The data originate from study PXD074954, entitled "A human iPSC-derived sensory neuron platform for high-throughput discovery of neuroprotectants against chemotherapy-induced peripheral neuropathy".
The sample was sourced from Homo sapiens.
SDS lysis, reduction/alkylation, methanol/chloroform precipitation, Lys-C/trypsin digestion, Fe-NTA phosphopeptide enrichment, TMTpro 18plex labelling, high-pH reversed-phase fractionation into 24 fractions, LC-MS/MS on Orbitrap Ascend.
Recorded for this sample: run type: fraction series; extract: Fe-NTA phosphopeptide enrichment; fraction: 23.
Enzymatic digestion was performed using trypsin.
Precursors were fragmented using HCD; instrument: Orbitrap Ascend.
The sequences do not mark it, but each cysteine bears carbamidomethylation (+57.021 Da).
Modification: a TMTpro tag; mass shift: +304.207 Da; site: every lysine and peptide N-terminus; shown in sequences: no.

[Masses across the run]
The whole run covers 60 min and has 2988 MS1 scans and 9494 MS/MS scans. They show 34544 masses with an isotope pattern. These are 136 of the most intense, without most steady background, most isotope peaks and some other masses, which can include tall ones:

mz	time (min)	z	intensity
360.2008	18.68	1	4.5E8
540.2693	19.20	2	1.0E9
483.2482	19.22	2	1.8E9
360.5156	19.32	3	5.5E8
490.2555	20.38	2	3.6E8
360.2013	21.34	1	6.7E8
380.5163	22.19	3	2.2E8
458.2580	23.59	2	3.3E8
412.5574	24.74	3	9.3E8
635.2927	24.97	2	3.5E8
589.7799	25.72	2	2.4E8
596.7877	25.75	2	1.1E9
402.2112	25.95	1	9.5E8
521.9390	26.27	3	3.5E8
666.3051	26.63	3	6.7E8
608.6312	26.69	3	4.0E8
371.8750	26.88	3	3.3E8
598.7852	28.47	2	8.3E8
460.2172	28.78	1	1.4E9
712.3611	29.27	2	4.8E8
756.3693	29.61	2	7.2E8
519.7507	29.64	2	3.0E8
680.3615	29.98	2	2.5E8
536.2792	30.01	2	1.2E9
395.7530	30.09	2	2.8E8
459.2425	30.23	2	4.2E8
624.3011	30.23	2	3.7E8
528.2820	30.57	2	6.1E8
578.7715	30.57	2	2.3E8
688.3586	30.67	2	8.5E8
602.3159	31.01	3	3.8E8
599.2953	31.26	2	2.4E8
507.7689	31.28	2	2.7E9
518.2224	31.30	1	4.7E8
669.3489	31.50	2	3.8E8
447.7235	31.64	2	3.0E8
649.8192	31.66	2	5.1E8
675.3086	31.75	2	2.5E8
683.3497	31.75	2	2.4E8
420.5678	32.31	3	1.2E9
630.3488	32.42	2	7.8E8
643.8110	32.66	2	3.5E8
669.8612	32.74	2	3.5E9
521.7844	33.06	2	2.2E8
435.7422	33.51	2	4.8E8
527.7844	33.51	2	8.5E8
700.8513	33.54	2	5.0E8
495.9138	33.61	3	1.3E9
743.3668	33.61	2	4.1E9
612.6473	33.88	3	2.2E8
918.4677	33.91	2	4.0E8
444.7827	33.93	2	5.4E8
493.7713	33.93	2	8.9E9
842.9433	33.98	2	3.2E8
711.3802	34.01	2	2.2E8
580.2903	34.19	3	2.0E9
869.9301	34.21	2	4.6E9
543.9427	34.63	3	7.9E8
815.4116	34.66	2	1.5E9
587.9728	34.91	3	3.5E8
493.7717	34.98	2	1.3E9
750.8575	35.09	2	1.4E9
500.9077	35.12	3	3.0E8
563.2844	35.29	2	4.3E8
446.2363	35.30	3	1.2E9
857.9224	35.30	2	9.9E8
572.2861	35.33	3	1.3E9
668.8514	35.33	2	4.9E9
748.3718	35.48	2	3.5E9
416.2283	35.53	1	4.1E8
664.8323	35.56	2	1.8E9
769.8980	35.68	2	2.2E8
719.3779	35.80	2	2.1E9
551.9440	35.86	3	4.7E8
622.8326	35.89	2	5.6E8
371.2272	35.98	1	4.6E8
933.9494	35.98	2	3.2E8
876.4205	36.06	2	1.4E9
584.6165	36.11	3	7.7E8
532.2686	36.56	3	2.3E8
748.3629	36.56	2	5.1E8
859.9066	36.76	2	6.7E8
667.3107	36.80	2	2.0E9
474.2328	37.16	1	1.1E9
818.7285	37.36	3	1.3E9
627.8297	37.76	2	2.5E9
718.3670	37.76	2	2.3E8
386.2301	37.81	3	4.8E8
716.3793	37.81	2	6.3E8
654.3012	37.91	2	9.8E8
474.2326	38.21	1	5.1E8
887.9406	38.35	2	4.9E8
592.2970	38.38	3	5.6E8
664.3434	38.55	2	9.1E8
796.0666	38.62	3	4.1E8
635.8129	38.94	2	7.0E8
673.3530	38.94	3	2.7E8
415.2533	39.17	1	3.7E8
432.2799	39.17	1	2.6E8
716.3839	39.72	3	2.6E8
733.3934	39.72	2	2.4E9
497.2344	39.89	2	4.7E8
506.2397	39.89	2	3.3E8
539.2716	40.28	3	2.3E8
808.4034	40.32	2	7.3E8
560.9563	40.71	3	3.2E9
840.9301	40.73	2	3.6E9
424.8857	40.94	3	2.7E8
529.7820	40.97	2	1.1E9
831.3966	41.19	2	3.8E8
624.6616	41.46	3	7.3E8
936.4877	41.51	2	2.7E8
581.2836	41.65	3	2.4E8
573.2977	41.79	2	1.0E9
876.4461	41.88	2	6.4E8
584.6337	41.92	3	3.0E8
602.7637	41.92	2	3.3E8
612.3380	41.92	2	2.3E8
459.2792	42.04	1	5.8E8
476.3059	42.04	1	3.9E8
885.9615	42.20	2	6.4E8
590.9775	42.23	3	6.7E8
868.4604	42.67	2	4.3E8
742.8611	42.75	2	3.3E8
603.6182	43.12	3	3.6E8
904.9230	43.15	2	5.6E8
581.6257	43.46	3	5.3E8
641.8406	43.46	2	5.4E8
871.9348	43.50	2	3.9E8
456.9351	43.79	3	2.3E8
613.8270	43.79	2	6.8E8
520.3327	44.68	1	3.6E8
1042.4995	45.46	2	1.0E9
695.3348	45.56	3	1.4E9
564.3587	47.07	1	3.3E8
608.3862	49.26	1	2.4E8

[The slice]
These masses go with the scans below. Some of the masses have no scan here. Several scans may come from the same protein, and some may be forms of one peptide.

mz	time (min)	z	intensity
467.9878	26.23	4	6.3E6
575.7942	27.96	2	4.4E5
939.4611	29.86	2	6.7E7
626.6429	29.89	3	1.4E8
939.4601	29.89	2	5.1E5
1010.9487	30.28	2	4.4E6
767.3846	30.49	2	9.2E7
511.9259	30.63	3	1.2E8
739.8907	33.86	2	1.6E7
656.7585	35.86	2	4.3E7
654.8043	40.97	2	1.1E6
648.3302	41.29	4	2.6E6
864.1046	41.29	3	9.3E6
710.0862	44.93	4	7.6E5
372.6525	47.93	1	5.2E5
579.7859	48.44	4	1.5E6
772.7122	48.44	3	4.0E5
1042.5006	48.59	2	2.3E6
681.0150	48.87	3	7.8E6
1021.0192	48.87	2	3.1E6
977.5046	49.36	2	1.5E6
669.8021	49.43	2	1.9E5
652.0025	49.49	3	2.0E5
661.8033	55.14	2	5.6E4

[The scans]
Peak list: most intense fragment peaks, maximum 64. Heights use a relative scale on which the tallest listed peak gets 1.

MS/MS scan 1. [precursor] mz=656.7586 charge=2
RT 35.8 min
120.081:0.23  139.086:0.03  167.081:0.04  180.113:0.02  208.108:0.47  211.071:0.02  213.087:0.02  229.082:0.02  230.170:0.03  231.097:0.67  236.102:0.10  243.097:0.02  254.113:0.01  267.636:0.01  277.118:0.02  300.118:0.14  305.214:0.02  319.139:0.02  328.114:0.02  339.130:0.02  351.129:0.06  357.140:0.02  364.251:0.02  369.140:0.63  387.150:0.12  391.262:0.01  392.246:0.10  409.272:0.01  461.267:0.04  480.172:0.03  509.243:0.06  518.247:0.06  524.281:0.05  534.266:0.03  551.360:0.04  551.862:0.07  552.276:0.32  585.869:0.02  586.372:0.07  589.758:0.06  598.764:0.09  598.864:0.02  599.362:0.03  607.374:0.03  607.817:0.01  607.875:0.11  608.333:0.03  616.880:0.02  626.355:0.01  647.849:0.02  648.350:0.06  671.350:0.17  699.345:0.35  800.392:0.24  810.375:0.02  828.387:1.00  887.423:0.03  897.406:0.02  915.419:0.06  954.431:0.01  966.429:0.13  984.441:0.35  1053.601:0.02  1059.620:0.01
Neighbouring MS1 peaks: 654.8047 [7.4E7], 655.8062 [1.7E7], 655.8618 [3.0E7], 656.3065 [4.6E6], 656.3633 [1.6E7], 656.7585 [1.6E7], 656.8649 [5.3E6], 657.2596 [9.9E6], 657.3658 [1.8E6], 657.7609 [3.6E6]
Assignments:
120.08 → imm. F
213.09 → y2-H2O
231.10 → y2
277.12 → internal FE
300.12 → y3-H3PO4
305.21 → whole tag
364.25 → a1
387.15 → y4-H3PO4
392.25 → b1
524.28 → a2
534.27 → b2-H2O
552.28 → b2
671.35 → a3
699.35 → b3
800.39 → a4
810.38 → b4-H2O
828.39 → b4
887.42 → a5
897.41 → b5-H2O
915.42 → b5
984.44 → b6-H3PO4
Shortlist:
  SCFESS(ph)PD | high
From: Serine/arginine repetitive matrix protein 2 (SRRM2, Q9UQ35)

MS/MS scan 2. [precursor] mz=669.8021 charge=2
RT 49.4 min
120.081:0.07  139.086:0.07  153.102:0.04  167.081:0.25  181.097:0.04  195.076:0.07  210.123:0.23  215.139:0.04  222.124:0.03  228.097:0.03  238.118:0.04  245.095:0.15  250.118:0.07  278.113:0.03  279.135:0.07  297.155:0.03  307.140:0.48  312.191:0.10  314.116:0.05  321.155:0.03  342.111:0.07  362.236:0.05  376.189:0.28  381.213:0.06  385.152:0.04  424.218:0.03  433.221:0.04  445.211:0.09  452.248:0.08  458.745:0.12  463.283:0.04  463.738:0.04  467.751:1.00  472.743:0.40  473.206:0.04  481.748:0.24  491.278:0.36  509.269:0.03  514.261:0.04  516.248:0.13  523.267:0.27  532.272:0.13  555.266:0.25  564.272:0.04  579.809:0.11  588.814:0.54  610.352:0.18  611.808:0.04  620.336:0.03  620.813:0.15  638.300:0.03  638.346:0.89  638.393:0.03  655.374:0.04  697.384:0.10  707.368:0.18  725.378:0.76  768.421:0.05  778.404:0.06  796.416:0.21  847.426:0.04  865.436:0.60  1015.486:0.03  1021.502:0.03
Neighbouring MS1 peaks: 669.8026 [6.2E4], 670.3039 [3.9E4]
Assignments:
120.08 → imm. F
215.14 → y2-CH4SO
245.10 → internal PM(ox)
279.14 → y2
312.19 → y3-CH4SO
362.24 → b1
376.19 → y3
445.21 → y4-H3PO4
463.28 → a2
491.28 → b2
516.25 → y5-H3PO4
610.35 → a3
620.34 → b3-H2O
620.81 → p-H3PO4^2
638.35 → b3
697.38 → a4
707.37 → b4-H2O
725.38 → b4
768.42 → a5
778.40 → b5-H2O
796.42 → b5
865.44 → b6-H3PO4
Shortlist:
  GEFSAS(ph)PM(ox)L | high
From: Serine/arginine repetitive matrix protein 2 (SRRM2, Q9UQ35)

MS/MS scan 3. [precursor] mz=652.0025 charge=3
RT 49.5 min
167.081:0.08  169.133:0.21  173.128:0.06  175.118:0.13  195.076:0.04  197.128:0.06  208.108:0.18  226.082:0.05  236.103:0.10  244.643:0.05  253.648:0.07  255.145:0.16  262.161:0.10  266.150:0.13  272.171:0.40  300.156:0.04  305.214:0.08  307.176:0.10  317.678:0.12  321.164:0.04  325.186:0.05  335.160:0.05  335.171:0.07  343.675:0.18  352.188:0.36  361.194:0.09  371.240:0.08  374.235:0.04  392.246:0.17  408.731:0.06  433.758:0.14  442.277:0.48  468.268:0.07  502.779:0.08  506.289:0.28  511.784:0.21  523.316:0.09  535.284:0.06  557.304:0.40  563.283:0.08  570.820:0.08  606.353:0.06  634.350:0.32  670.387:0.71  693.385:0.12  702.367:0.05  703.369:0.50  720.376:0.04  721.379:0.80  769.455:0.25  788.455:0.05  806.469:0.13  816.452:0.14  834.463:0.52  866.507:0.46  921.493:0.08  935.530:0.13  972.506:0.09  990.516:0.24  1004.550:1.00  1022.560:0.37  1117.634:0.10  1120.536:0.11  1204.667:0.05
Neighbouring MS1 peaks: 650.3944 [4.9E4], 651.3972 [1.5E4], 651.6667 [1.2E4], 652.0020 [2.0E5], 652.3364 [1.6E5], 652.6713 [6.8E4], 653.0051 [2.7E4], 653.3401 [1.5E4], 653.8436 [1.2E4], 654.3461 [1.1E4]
Assignments:
169.13 → internal PV-CO
175.12 → y1
197.13 → internal PV
255.15 → y2-NH3
272.17 → y2
300.16 → internal LDA
305.21 → whole tag
371.24 → y3
392.25 → b1
433.76 → y8^2
442.28 → y4
468.27 → y9-H3PO4^2
506.29 → b2
511.78 → y10-H3PO4^2
557.30 → y5
606.35 → a3
634.35 → b3
670.39 → y6
693.39 → a4
703.37 → b4-H2O
721.38 → b4
769.46 → y7
806.47 → a5
816.45 → b5-H2O
834.46 → b5
866.51 → y8
921.49 → b6
935.53 → y9-H3PO4
990.52 → b7-H3PO4
1022.56 → y10-H3PO4
1120.54 → y10
Shortlist:
  SNQSISS(ph)PVLDAVPR | high
From: Serine/arginine repetitive matrix protein 2 (SRRM2, Q9UQ35)

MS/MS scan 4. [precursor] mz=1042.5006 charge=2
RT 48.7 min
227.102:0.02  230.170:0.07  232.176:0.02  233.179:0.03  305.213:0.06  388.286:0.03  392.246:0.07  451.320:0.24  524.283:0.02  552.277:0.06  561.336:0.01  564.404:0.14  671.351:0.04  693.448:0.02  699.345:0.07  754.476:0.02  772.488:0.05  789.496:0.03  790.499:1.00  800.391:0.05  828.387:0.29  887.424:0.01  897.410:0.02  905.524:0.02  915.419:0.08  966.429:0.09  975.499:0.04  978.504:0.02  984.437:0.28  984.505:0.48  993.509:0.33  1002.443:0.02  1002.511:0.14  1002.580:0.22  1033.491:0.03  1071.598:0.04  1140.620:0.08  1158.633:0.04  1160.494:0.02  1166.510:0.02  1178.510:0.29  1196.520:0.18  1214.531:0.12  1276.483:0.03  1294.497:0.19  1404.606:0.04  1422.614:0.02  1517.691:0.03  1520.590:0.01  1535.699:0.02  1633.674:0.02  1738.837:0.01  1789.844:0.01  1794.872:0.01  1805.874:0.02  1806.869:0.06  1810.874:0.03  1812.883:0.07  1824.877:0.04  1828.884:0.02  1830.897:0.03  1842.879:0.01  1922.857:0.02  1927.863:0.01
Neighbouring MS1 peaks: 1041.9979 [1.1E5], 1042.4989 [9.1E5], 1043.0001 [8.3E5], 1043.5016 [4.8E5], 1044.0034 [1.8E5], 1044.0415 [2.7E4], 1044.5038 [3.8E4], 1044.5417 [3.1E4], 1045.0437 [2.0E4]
Compared with scan 1, the neutral mass is about 771.48 Da heavier. Recurring here: scan 1's b1, b2, b3, b4 and b5. Shifted by that mass: that scan's y2 to 1002.58 (y6 here).
Assignments:
227.10 → internal PE
305.21 → whole tag
392.25 → b1
451.32 → y1
524.28 → a2
552.28 → b2
564.40 → y2
671.35 → a3
693.45 → y3
699.35 → b3
772.49 → y4-H2O
790.50 → y4
800.39 → a4
828.39 → b4
887.42 → a5
897.41 → b5-H2O
905.52 → y5
915.42 → b5
984.44 → b6-H3PO4
993.51 → p-H3PO4^2
1002.58 → y6
1033.49 → p-H2O^2
1071.60 → y7-H3PO4
1158.63 → y8-H3PO4
1196.52 → b8-H3PO4
1276.48 → b8-H2O
1294.50 → b8
1422.61 → b10-H3PO4
1520.59 → b10
1535.70 → b11-H3PO4
1633.67 → b11
Shortlist:
  SCFESS(ph)PDPELK | high
From: Serine/arginine repetitive matrix protein 2 (SRRM2, Q9UQ35)

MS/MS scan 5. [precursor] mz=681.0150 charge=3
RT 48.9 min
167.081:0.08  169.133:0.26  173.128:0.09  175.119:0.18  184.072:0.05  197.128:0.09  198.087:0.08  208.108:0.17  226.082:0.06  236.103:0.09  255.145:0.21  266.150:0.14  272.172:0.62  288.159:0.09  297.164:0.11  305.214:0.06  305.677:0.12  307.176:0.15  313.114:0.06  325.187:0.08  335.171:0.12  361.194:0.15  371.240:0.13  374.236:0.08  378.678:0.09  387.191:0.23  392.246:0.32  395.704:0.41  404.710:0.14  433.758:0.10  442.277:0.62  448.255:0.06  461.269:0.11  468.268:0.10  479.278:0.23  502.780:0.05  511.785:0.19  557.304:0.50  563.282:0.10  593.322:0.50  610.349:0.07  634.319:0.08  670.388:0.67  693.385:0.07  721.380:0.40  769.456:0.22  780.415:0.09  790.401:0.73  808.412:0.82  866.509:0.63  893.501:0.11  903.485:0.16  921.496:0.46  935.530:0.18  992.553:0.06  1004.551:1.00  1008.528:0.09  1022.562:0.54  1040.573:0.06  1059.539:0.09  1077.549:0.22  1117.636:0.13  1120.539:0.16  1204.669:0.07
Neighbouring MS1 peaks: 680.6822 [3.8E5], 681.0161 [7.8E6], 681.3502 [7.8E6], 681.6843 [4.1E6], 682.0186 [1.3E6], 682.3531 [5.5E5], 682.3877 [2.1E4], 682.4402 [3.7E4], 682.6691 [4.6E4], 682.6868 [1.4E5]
Compared with scan 3, this peptide measures about 87.04 Da heavier. Shared peaks include scan 3's y3, y4, y5, y6, y7, y8, y8^2 and y10. Shifted by that mass: scan 3's b2 to 593.32 (b3 here), b3 to 721.38 (b4 here), b4 to 808.41 (b5 here), b5 to 921.50 (b6 here), b6 to 1008.53 (b7 here).
Assignments:
169.13 → internal PV-CO
175.12 → y1
197.13 → internal PV
255.15 → y2-NH3
272.17 → y2
305.21 → whole tag
371.24 → y3
392.25 → b1
433.76 → y8^2
442.28 → y4
461.27 → b2-H2O
468.27 → y9-H3PO4^2
479.28 → b2
511.79 → y10-H3PO4^2
557.30 → y5
593.32 → b3
670.39 → y6
693.39 → a4
721.38 → b4
769.46 → y7
780.42 → a5
790.40 → b5-H2O
808.41 → b5
866.51 → y8
893.50 → a6
903.49 → b6-H2O
921.50 → b6
935.53 → y9-H3PO4
1008.53 → b7
1022.56 → y10-H3PO4
1077.55 → b8-H3PO4
1120.54 → y10
Shortlist:
  SSNQSISS(ph)PVLDAVPR | high
From: Serine/arginine repetitive matrix protein 2 (SRRM2, Q9UQ35)

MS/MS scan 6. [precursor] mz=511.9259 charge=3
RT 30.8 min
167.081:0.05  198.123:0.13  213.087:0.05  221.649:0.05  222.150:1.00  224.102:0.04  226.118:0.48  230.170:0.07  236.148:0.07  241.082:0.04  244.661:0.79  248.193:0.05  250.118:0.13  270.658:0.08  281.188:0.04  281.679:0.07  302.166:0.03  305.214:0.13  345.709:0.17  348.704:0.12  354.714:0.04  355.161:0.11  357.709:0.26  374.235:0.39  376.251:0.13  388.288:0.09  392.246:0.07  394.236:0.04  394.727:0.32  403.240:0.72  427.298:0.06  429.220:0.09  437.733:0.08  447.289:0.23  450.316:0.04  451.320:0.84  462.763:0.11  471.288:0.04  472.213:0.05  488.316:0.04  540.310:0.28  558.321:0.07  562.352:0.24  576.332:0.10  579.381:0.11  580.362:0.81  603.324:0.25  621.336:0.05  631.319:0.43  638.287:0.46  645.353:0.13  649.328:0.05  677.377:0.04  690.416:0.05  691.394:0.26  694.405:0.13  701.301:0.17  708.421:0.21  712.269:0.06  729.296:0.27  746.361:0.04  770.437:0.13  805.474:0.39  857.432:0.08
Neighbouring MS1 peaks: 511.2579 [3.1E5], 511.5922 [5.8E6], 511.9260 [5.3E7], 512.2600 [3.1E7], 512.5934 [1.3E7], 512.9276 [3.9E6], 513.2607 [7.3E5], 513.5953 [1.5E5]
Assignments:
198.12 → internal PQ-CO
226.12 → internal PQ
281.68 → y2-H2O^2
305.21 → whole tag
345.71 → y3-H2O^2
354.71 → y3^2
355.16 → internal PQE
394.24 → y4-H2O^2
394.73 → y4-NH3^2
403.24 → y4^2
451.32 → y1
471.29 → b2-H3PO4
472.21 → b1
562.35 → y2-H2O
580.36 → y2
631.32 → b3-H3PO4
690.42 → y3-H2O
691.39 → y3-NH3
701.30 → a3
708.42 → y3
729.30 → b3
805.47 → y4
Shortlist:
  S(ph)PCPQEK | high
From: Serine/arginine repetitive matrix protein 2 (SRRM2, Q9UQ35)

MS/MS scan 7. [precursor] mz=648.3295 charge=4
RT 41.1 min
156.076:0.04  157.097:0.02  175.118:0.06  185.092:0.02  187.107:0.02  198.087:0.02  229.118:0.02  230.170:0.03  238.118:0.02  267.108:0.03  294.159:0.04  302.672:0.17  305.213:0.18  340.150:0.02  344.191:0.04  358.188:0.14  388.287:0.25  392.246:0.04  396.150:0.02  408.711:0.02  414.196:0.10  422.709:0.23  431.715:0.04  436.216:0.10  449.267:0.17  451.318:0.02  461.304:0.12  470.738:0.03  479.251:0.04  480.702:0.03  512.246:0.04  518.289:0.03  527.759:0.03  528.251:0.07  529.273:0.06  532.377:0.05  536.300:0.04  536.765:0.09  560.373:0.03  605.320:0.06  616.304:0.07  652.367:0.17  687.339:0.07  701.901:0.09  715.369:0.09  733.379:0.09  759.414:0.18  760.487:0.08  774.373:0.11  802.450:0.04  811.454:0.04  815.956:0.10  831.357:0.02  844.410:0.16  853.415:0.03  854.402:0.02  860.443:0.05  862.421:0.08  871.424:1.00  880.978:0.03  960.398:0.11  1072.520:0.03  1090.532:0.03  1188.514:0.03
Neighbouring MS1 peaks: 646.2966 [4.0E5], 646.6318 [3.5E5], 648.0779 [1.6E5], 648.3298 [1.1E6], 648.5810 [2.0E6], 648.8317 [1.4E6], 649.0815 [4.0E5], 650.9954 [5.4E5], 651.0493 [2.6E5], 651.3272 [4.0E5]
Assignments:
157.10 → internal PS-CO
175.12 → y1
185.09 → internal PS
229.12 → internal LD
305.21 → whole tag
392.25 → b1
436.22 → y8^2
449.27 → b2
512.25 → y4-NH3
518.29 → b3-H2O
529.27 → y4
532.38 → internal VK
536.30 → b3
605.32 → b4-H3PO4
616.30 → y5
652.37 → y9^2
687.34 → y6
701.90 → y10^2
733.38 → b5-H3PO4
759.41 → y11^2
760.49 → internal LDVK
774.37 → y7
811.45 → b10-H3PO4^2
815.96 → y12^2
831.36 → b5
853.42 → y8-H2O
854.40 → y8-NH3
860.44 → b10^2
862.42 → b6-H3PO4
871.42 → y8
960.40 → b6
1090.53 → b8-H3PO4
1188.51 → b8
Shortlist:
  SGSS(ph)QELDVKPSASPQER | fairly high
  SGS(ph)SQELDVKPSASPQER | very low
From: Serine/arginine repetitive matrix protein 2 (SRRM2, Q9UQ35)

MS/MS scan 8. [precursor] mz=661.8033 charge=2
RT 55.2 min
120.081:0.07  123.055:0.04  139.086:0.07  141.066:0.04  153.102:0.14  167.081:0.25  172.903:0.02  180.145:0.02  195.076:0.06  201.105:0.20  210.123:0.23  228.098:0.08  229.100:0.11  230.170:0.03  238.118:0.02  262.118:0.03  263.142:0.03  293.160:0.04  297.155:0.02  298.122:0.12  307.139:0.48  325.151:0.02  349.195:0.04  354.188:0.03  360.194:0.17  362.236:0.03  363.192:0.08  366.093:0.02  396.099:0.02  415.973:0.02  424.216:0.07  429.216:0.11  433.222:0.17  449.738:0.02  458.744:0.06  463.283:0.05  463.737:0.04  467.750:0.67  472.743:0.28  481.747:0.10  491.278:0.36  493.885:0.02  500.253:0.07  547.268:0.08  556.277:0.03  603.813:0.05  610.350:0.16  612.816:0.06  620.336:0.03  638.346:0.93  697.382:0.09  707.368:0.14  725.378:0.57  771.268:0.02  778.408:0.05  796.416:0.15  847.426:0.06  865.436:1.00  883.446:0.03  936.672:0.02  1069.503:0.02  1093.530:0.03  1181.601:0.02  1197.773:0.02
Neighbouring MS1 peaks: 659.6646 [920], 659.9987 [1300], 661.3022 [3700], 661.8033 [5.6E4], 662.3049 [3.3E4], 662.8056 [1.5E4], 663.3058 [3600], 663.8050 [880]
Compared with scan 2, the neutral mass is about 16.00 Da lighter. The peaks in common include scan 2's b1, b2, b3, b4 and b5. Moved by the same mass: that scan's y2 to 263.14, y3 to 360.19.
Assignments:
120.08 → imm. F
201.11 → internal PM-CO
229.10 → internal PM
263.14 → y2
360.19 → y3
362.24 → b1
396.10 → internal S(ph)PM
429.22 → y4-H3PO4
463.28 → a2
491.28 → b2
500.25 → y5-H3PO4
610.35 → a3
612.82 → p-H3PO4^2
620.34 → b3-H2O
638.35 → b3
697.38 → a4
707.37 → b4-H2O
725.38 → b4
778.41 → b5-H2O
796.42 → b5
865.44 → b6-H3PO4
1093.53 → b8-H3PO4
Shortlist:
  GEFSAS(ph)PML | high
From: Serine/arginine repetitive matrix protein 2 (SRRM2, Q9UQ35)

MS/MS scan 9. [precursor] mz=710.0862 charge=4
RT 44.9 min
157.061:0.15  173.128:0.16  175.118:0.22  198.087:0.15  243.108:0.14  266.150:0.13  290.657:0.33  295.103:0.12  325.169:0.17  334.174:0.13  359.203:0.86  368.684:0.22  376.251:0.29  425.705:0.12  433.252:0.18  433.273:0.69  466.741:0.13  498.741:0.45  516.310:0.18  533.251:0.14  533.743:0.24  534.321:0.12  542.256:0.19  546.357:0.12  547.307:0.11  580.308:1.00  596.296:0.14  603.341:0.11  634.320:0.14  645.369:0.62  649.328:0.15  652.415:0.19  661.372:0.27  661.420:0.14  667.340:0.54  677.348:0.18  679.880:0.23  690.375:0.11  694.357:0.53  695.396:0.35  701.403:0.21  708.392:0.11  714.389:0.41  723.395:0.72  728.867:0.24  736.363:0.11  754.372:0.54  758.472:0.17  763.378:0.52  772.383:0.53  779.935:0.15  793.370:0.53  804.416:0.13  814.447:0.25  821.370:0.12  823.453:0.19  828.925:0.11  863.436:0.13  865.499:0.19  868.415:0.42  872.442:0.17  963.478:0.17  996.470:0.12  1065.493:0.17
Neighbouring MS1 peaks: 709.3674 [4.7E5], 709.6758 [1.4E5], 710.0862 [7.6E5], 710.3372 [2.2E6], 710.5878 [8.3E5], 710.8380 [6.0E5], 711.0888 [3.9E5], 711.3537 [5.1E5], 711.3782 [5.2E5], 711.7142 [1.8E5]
Assignments:
175.12 → y1
243.11 → internal NQ
359.20 → y3
376.25 → b1
433.25 → y8-H3PO4^2
433.27 → b2
516.31 → b3-CH4SO
547.31 → y10-H3PO4^2
580.31 → b3
596.30 → y10^2
603.34 → b4-CH4SO
645.37 → y12-H3PO4^2
649.33 → b4-H2O
667.34 → b4
690.38 → b5-CH4SO
694.36 → y12^2
695.40 → y6-H3PO4
728.87 → y13-H3PO4^2
736.36 → b5-H2O
754.37 → b5
772.38 → y14-H3PO4^2
793.37 → y6
804.42 → b6-CH4SO
821.37 → y14^2
828.93 → y15-H3PO4^2
865.50 → y8-H3PO4
868.42 → b6
872.44 → y16-H3PO4^2
963.48 → y8
996.47 → b7
1065.49 → b8-H2O
Shortlist:
  AGM(ox)SSNQSISS(ph)PVLDAVPRT(ph)PSR | fairly high
From: Serine/arginine repetitive matrix protein 2 (SRRM2, Q9UQ35)

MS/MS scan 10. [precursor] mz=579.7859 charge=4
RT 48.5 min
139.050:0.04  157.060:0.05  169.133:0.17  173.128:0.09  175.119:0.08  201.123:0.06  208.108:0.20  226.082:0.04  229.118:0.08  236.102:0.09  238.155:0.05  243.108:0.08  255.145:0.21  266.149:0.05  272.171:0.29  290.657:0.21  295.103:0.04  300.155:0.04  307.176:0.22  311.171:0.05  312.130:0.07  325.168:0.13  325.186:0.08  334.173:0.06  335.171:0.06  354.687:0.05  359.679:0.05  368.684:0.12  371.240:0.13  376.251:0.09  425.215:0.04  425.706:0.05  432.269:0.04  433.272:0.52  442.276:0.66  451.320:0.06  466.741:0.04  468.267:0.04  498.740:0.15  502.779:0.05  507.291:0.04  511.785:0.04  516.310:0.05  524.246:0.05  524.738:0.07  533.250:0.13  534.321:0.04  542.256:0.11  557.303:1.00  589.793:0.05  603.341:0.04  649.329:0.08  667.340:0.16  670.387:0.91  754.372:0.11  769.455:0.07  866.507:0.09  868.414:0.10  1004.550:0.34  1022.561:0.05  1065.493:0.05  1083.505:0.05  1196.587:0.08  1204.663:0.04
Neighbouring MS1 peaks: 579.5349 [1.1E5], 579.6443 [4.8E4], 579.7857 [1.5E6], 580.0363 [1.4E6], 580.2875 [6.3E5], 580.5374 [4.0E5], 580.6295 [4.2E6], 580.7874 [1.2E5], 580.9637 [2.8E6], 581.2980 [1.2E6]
Against scan 9, this peptide measures about 521.20 Da lighter. Shared peaks include scan 9's b1, b2, b4, b5, b6 and y1. Shifted by that mass: that scan's y6 to 272.17 (y2 here), y8 to 442.28 (y4 here).
Assignments:
173.13 → internal SI-CO
175.12 → y1
201.12 → internal SI
229.12 → internal LD
243.11 → internal NQ
255.15 → y2-NH3
272.17 → y2
300.16 → internal LDA
371.24 → y3
376.25 → b1
433.27 → b2
442.28 → y4
468.27 → y9-H3PO4^2
511.79 → y10-H3PO4^2
516.31 → b3-CH4SO
557.30 → y5
603.34 → b4-CH4SO
649.33 → b4-H2O
667.34 → b4
670.39 → y6
754.37 → b5
769.46 → y7
866.51 → y8
868.41 → b6
1022.56 → y10-H3PO4
1065.49 → b8-H2O
1083.51 → b8
1196.59 → b9
Shortlist:
  AGM(ox)SSNQSISS(ph)PVLDAVPR | fairly high
  AGM(ox)SSNQSIS(ph)SPVLDAVPR | very low
From: Serine/arginine repetitive matrix protein 2 (SRRM2, Q9UQ35)

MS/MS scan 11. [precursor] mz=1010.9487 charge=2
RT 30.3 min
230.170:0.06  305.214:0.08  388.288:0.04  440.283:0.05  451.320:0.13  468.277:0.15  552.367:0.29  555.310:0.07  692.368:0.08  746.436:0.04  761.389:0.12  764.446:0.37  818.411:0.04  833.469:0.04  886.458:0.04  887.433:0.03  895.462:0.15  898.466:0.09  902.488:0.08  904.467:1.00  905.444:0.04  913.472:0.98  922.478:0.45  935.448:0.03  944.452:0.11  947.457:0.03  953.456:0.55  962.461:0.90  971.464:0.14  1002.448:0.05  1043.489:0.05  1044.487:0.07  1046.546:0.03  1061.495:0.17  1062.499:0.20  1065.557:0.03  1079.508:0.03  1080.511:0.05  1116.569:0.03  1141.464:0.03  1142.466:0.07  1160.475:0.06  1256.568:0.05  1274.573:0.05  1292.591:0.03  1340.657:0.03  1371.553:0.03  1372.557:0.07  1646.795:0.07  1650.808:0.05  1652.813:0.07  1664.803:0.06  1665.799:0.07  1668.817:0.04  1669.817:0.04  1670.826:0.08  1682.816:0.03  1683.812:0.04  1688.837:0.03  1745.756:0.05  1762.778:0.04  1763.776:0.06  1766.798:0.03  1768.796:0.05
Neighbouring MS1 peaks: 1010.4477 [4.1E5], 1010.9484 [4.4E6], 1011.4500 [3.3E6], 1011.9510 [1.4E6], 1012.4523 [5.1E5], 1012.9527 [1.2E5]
Assignments:
305.21 → whole tag
440.28 → a1
451.32 → y1
468.28 → b1
552.37 → y2
555.31 → b2
692.37 → b3
746.44 → y4-H2O
761.39 → b4-H3PO4
764.45 → y4
818.41 → b5-H3PO4
833.47 → y5-H3PO4
905.44 → b6-H3PO4
1371.55 → b10-H3PO4
Shortlist:
  YSHS(ph)GSSS(ph)PDTK | medium
  YSHSGS(ph)SS(ph)PDTK | very low
  YSHSGSS(ph)S(ph)PDTK | very low
From: Serine/arginine repetitive matrix protein 2 (SRRM2, Q9UQ35)

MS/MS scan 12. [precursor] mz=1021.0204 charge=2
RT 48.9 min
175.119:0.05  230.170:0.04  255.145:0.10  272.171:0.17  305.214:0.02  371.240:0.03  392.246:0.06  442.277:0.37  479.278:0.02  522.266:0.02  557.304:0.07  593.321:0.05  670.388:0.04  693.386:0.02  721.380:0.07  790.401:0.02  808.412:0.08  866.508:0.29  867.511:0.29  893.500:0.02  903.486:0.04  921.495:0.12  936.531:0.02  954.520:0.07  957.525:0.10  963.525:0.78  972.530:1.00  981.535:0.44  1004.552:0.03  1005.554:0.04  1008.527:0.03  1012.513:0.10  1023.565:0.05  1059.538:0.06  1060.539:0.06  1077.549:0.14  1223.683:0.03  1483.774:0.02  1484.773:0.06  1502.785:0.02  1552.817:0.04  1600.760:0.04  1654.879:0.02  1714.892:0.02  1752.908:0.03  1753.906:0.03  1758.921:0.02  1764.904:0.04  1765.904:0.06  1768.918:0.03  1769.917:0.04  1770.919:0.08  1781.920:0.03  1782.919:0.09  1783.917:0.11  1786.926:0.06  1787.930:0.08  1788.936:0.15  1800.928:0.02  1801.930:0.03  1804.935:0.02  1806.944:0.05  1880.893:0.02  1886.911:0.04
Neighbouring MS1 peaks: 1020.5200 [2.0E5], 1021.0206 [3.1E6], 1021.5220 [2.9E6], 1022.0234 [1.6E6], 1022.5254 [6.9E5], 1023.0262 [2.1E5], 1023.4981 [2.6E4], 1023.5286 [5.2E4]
The same neutral mass as scan 5, at another charge and at about the same time. Shared peaks include that scan's b7, y1, y2, y3, y4, y5, y6 and y8.
Assignments:
175.12 → y1
255.15 → y2-NH3
272.17 → y2
305.21 → whole tag
371.24 → y3
392.25 → b1
442.28 → y4
479.28 → b2
557.30 → y5
593.32 → b3
670.39 → y6
693.39 → a4
721.38 → b4
790.40 → b5-H2O
808.41 → b5
866.51 → y8
867.51 → y8 iso1
893.50 → a6
903.49 → b6-H2O
921.50 → b6
1008.53 → b7
1012.51 → p-NH3^2
1077.55 → b8-H3PO4
Shortlist:
  SSNQSISS(ph)PVLDAVPR | high
From: Serine/arginine repetitive matrix protein 2 (SRRM2, Q9UQ35)

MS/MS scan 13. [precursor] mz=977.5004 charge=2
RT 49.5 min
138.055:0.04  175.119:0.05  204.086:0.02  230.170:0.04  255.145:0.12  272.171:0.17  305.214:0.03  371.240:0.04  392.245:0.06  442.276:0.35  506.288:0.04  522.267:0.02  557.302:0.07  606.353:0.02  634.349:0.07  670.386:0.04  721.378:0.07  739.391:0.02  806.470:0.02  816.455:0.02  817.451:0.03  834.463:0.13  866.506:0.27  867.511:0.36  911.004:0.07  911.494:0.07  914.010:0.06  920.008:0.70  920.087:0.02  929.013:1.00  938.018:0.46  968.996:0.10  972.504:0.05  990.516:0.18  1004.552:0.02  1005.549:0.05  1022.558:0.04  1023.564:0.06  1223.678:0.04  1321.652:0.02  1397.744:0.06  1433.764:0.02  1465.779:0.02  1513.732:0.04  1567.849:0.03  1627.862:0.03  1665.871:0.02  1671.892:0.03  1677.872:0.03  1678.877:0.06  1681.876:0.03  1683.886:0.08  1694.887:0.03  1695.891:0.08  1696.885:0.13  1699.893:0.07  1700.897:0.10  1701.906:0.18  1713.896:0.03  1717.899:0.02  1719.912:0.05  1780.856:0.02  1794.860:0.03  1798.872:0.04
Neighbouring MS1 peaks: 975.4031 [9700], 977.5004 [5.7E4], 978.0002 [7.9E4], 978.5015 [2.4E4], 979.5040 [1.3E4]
The same neutral mass as scan 3, at another charge and at about the same time. The peaks in common include that scan's b5, y1, y2, y3, y4, y5, y6 and y8.
Assignments:
175.12 → y1
255.15 → y2-NH3
272.17 → y2
305.21 → whole tag
371.24 → y3
392.25 → b1
442.28 → y4
506.29 → b2
557.30 → y5
606.35 → a3
634.35 → b3
670.39 → y6
721.38 → b4
806.47 → a5
816.46 → b5-H2O
834.46 → b5
866.51 → y8
990.52 → b7-H3PO4
1022.56 → y10-H3PO4
Shortlist:
  SNQSISS(ph)PVLDAVPR | fairly high
  SNQSIS(ph)SPVLDAVPR | very low
From: Serine/arginine repetitive matrix protein 2 (SRRM2, Q9UQ35)

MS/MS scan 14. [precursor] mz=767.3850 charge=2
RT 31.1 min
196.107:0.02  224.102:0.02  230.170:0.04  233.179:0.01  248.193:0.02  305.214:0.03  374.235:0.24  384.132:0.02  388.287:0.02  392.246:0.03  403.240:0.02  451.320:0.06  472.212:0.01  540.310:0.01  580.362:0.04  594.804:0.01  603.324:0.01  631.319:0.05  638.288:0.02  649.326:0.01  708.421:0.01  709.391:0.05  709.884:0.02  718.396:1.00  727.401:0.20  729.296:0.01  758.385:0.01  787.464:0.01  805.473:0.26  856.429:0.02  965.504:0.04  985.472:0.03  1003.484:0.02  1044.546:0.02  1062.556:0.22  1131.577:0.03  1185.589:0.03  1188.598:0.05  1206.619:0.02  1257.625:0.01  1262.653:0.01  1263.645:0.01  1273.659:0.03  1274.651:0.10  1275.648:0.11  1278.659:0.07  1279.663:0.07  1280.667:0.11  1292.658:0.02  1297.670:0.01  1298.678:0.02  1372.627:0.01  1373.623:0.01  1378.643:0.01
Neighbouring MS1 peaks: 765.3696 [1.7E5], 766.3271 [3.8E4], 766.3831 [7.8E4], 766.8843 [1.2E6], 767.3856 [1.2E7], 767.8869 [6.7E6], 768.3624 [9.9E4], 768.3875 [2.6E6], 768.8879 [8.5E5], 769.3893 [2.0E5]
Same neutral mass as scan 6, at another charge and at about the same time. Shared peaks include that scan's b1, b3, y1, y2, y3, y4 and y4^2.
Assignments:
305.21 → whole tag
403.24 → y4^2
451.32 → y1
472.21 → b1
580.36 → y2
631.32 → b3-H3PO4
708.42 → y3
718.40 → p-H3PO4^2
729.30 → b3
758.39 → p-H2O^2
787.46 → y4-H2O
805.47 → y4
856.43 → b5-H3PO4
965.50 → y5
985.47 → b6-H3PO4
1044.55 → y6-H2O
1062.56 → y6
Shortlist:
  S(ph)PCPQEK | high
From: Serine/arginine repetitive matrix protein 2 (SRRM2, Q9UQ35)

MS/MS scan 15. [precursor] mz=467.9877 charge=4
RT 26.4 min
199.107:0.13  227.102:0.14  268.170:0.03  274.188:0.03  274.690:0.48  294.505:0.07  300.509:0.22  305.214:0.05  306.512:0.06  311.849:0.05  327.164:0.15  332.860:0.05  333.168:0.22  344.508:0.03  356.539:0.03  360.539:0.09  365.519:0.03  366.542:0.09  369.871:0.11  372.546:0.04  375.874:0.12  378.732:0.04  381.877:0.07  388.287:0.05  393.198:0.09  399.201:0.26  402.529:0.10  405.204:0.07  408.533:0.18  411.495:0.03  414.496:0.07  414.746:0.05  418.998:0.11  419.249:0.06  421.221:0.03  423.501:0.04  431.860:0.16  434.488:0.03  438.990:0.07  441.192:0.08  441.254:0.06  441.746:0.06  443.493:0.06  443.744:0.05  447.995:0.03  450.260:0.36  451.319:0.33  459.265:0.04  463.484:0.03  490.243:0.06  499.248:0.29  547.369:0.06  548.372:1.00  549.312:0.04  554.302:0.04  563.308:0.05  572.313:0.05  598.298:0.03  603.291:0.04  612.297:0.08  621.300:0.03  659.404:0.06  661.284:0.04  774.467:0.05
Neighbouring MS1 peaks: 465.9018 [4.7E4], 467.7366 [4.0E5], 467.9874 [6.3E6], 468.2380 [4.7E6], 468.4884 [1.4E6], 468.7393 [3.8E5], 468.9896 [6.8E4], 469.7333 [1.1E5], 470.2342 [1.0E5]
Assignments:
274.69 → y2^2
305.21 → whole tag
378.73 → y4-H2O^2
421.22 → b4^2
441.19 → b8^3
443.49 → p-H3PO4^4
443.74 → p-H3PO4^4 iso1
451.32 → y1
463.48 → p-H2O^4
499.25 → b6-H3PO4^2
548.37 → y2
612.30 → b8-H3PO4^2
659.40 → y3-H2O
661.28 → b8^2
774.47 → y4
Shortlist:
  RGS(ph)RSS(ph)PEPK | low
  RGSRS(ph)S(ph)PEPK | very low
  RGS(ph)RS(ph)SPEPK | very low
From: Serine/arginine repetitive matrix protein 2 (SRRM2, Q9UQ35)

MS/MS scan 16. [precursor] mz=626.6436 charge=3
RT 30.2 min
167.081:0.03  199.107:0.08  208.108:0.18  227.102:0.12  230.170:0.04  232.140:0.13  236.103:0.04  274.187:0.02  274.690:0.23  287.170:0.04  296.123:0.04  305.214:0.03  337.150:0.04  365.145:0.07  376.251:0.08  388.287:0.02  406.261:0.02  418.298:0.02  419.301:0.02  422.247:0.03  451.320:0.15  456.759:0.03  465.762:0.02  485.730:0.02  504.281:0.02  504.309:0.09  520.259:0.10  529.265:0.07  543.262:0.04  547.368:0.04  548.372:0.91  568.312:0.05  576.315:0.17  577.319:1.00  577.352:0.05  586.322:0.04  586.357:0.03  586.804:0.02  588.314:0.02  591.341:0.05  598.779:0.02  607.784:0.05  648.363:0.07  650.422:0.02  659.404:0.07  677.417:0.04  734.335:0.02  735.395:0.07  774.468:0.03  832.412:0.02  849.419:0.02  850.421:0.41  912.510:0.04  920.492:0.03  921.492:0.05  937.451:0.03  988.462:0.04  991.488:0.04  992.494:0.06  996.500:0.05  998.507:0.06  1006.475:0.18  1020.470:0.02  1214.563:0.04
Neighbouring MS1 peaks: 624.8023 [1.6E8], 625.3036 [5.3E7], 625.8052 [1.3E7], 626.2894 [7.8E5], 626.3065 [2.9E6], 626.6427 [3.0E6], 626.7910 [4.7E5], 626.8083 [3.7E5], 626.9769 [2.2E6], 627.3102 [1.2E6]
Assignments:
199.11 → internal PE-CO
227.10 → internal PE
274.69 → y2^2
305.21 → whole tag
376.25 → b1
422.25 → y5-H3PO4^2
451.32 → y1
465.76 → y6-H3PO4^2
504.31 → b2
548.37 → y2
591.34 → b3
648.36 → b4
659.40 → y3-H2O
677.42 → y3
735.40 → b5
774.47 → y4
832.41 → b6-H2O
850.42 → b6
937.45 → b7
1006.48 → b8-H3PO4
Shortlist:
  AQSGSDSS(ph)PEPK | high
From: Serine/arginine repetitive matrix protein 2 (SRRM2, Q9UQ35)

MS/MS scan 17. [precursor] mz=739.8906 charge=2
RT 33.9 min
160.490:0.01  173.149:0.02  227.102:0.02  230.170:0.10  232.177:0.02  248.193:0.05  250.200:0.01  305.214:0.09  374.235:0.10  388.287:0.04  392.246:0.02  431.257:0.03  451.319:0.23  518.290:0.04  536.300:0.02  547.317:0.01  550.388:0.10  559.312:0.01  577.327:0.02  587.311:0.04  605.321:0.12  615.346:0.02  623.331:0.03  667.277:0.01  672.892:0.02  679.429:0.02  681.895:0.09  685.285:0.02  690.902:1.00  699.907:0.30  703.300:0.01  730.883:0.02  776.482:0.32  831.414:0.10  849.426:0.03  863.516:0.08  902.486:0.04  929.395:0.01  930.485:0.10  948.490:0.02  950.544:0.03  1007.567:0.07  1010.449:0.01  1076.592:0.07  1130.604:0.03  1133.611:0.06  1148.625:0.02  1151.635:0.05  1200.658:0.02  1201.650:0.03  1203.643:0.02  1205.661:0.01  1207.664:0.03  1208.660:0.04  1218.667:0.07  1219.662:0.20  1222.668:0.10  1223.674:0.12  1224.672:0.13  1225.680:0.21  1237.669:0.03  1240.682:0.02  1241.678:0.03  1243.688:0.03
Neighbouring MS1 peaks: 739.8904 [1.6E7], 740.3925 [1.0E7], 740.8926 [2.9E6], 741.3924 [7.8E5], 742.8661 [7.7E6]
Assignments:
227.10 → internal PE
305.21 → whole tag
431.26 → b2-H3PO4
451.32 → y1
518.29 → b3-H3PO4
550.39 → y2
605.32 → b4-H3PO4
679.43 → y3
685.29 → b4-H2O
690.90 → p-H3PO4^2
703.30 → b4
730.88 → p-H2O^2
776.48 → y4
831.41 → b6-H3PO4
863.52 → y5
929.40 → b6
930.49 → b7-H3PO4
950.54 → y6
1007.57 → y7
1010.45 → b7-H2O
Shortlist:
  S(ph)GSSPEVK | fairly high
From: Serine/arginine repetitive matrix protein 2 (SRRM2, Q9UQ35)

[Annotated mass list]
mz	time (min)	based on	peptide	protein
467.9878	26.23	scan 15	RGS(ph)RSS(ph)PEPK (site uncertain)	SRRM2
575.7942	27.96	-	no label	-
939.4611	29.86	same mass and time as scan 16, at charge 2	AQSGSDSS(ph)PEPK	SRRM2
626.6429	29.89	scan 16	AQSGSDSS(ph)PEPK	SRRM2
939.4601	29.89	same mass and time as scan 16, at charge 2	AQSGSDSS(ph)PEPK	SRRM2
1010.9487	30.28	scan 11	YSHS(ph)GSSS(ph)PDTK (site uncertain)	SRRM2
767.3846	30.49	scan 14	S(ph)PCPQEK	SRRM2
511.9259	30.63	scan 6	S(ph)PCPQEK	SRRM2
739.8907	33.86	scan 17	S(ph)GSSPEVK	SRRM2
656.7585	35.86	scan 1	SCFESS(ph)PD	SRRM2
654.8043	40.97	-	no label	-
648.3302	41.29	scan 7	SGSS(ph)QELDVKPSASPQER (site uncertain)	SRRM2
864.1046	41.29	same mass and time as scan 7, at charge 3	SGSS(ph)QELDVKPSASPQER (site uncertain)	SRRM2
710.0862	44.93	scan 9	AGM(ox)SSNQSISS(ph)PVLDAVPRT(ph)PSR	SRRM2
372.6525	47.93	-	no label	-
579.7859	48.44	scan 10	AGM(ox)SSNQSISS(ph)PVLDAVPR (site uncertain)	SRRM2
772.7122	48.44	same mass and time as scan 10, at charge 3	AGM(ox)SSNQSISS(ph)PVLDAVPR (site uncertain)	SRRM2
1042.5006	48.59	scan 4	SCFESS(ph)PDPELK	SRRM2
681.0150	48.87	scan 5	SSNQSISS(ph)PVLDAVPR	SRRM2
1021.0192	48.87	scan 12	SSNQSISS(ph)PVLDAVPR	SRRM2
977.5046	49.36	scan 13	SNQSISS(ph)PVLDAVPR (site uncertain)	SRRM2
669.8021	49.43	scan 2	GEFSAS(ph)PM(ox)L	SRRM2
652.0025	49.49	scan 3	SNQSISS(ph)PVLDAVPR	SRRM2
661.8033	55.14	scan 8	GEFSAS(ph)PML	SRRM2

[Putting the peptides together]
- Scans 1, 2, 3, 4, 5, 6, 7, 8, 9, 10, 11, 12, 13, 14, 15, 16 and 17: 13 peptides of Serine/arginine repetitive matrix protein 2 (SRRM2, Q9UQ35). These scans cover residues 871-882, 967-978, 1014-1020, 1119-1127, 1394-1416, 1539-1556, 1598-1605, 1614-1625 and 1670-1679 of its 2752 residues.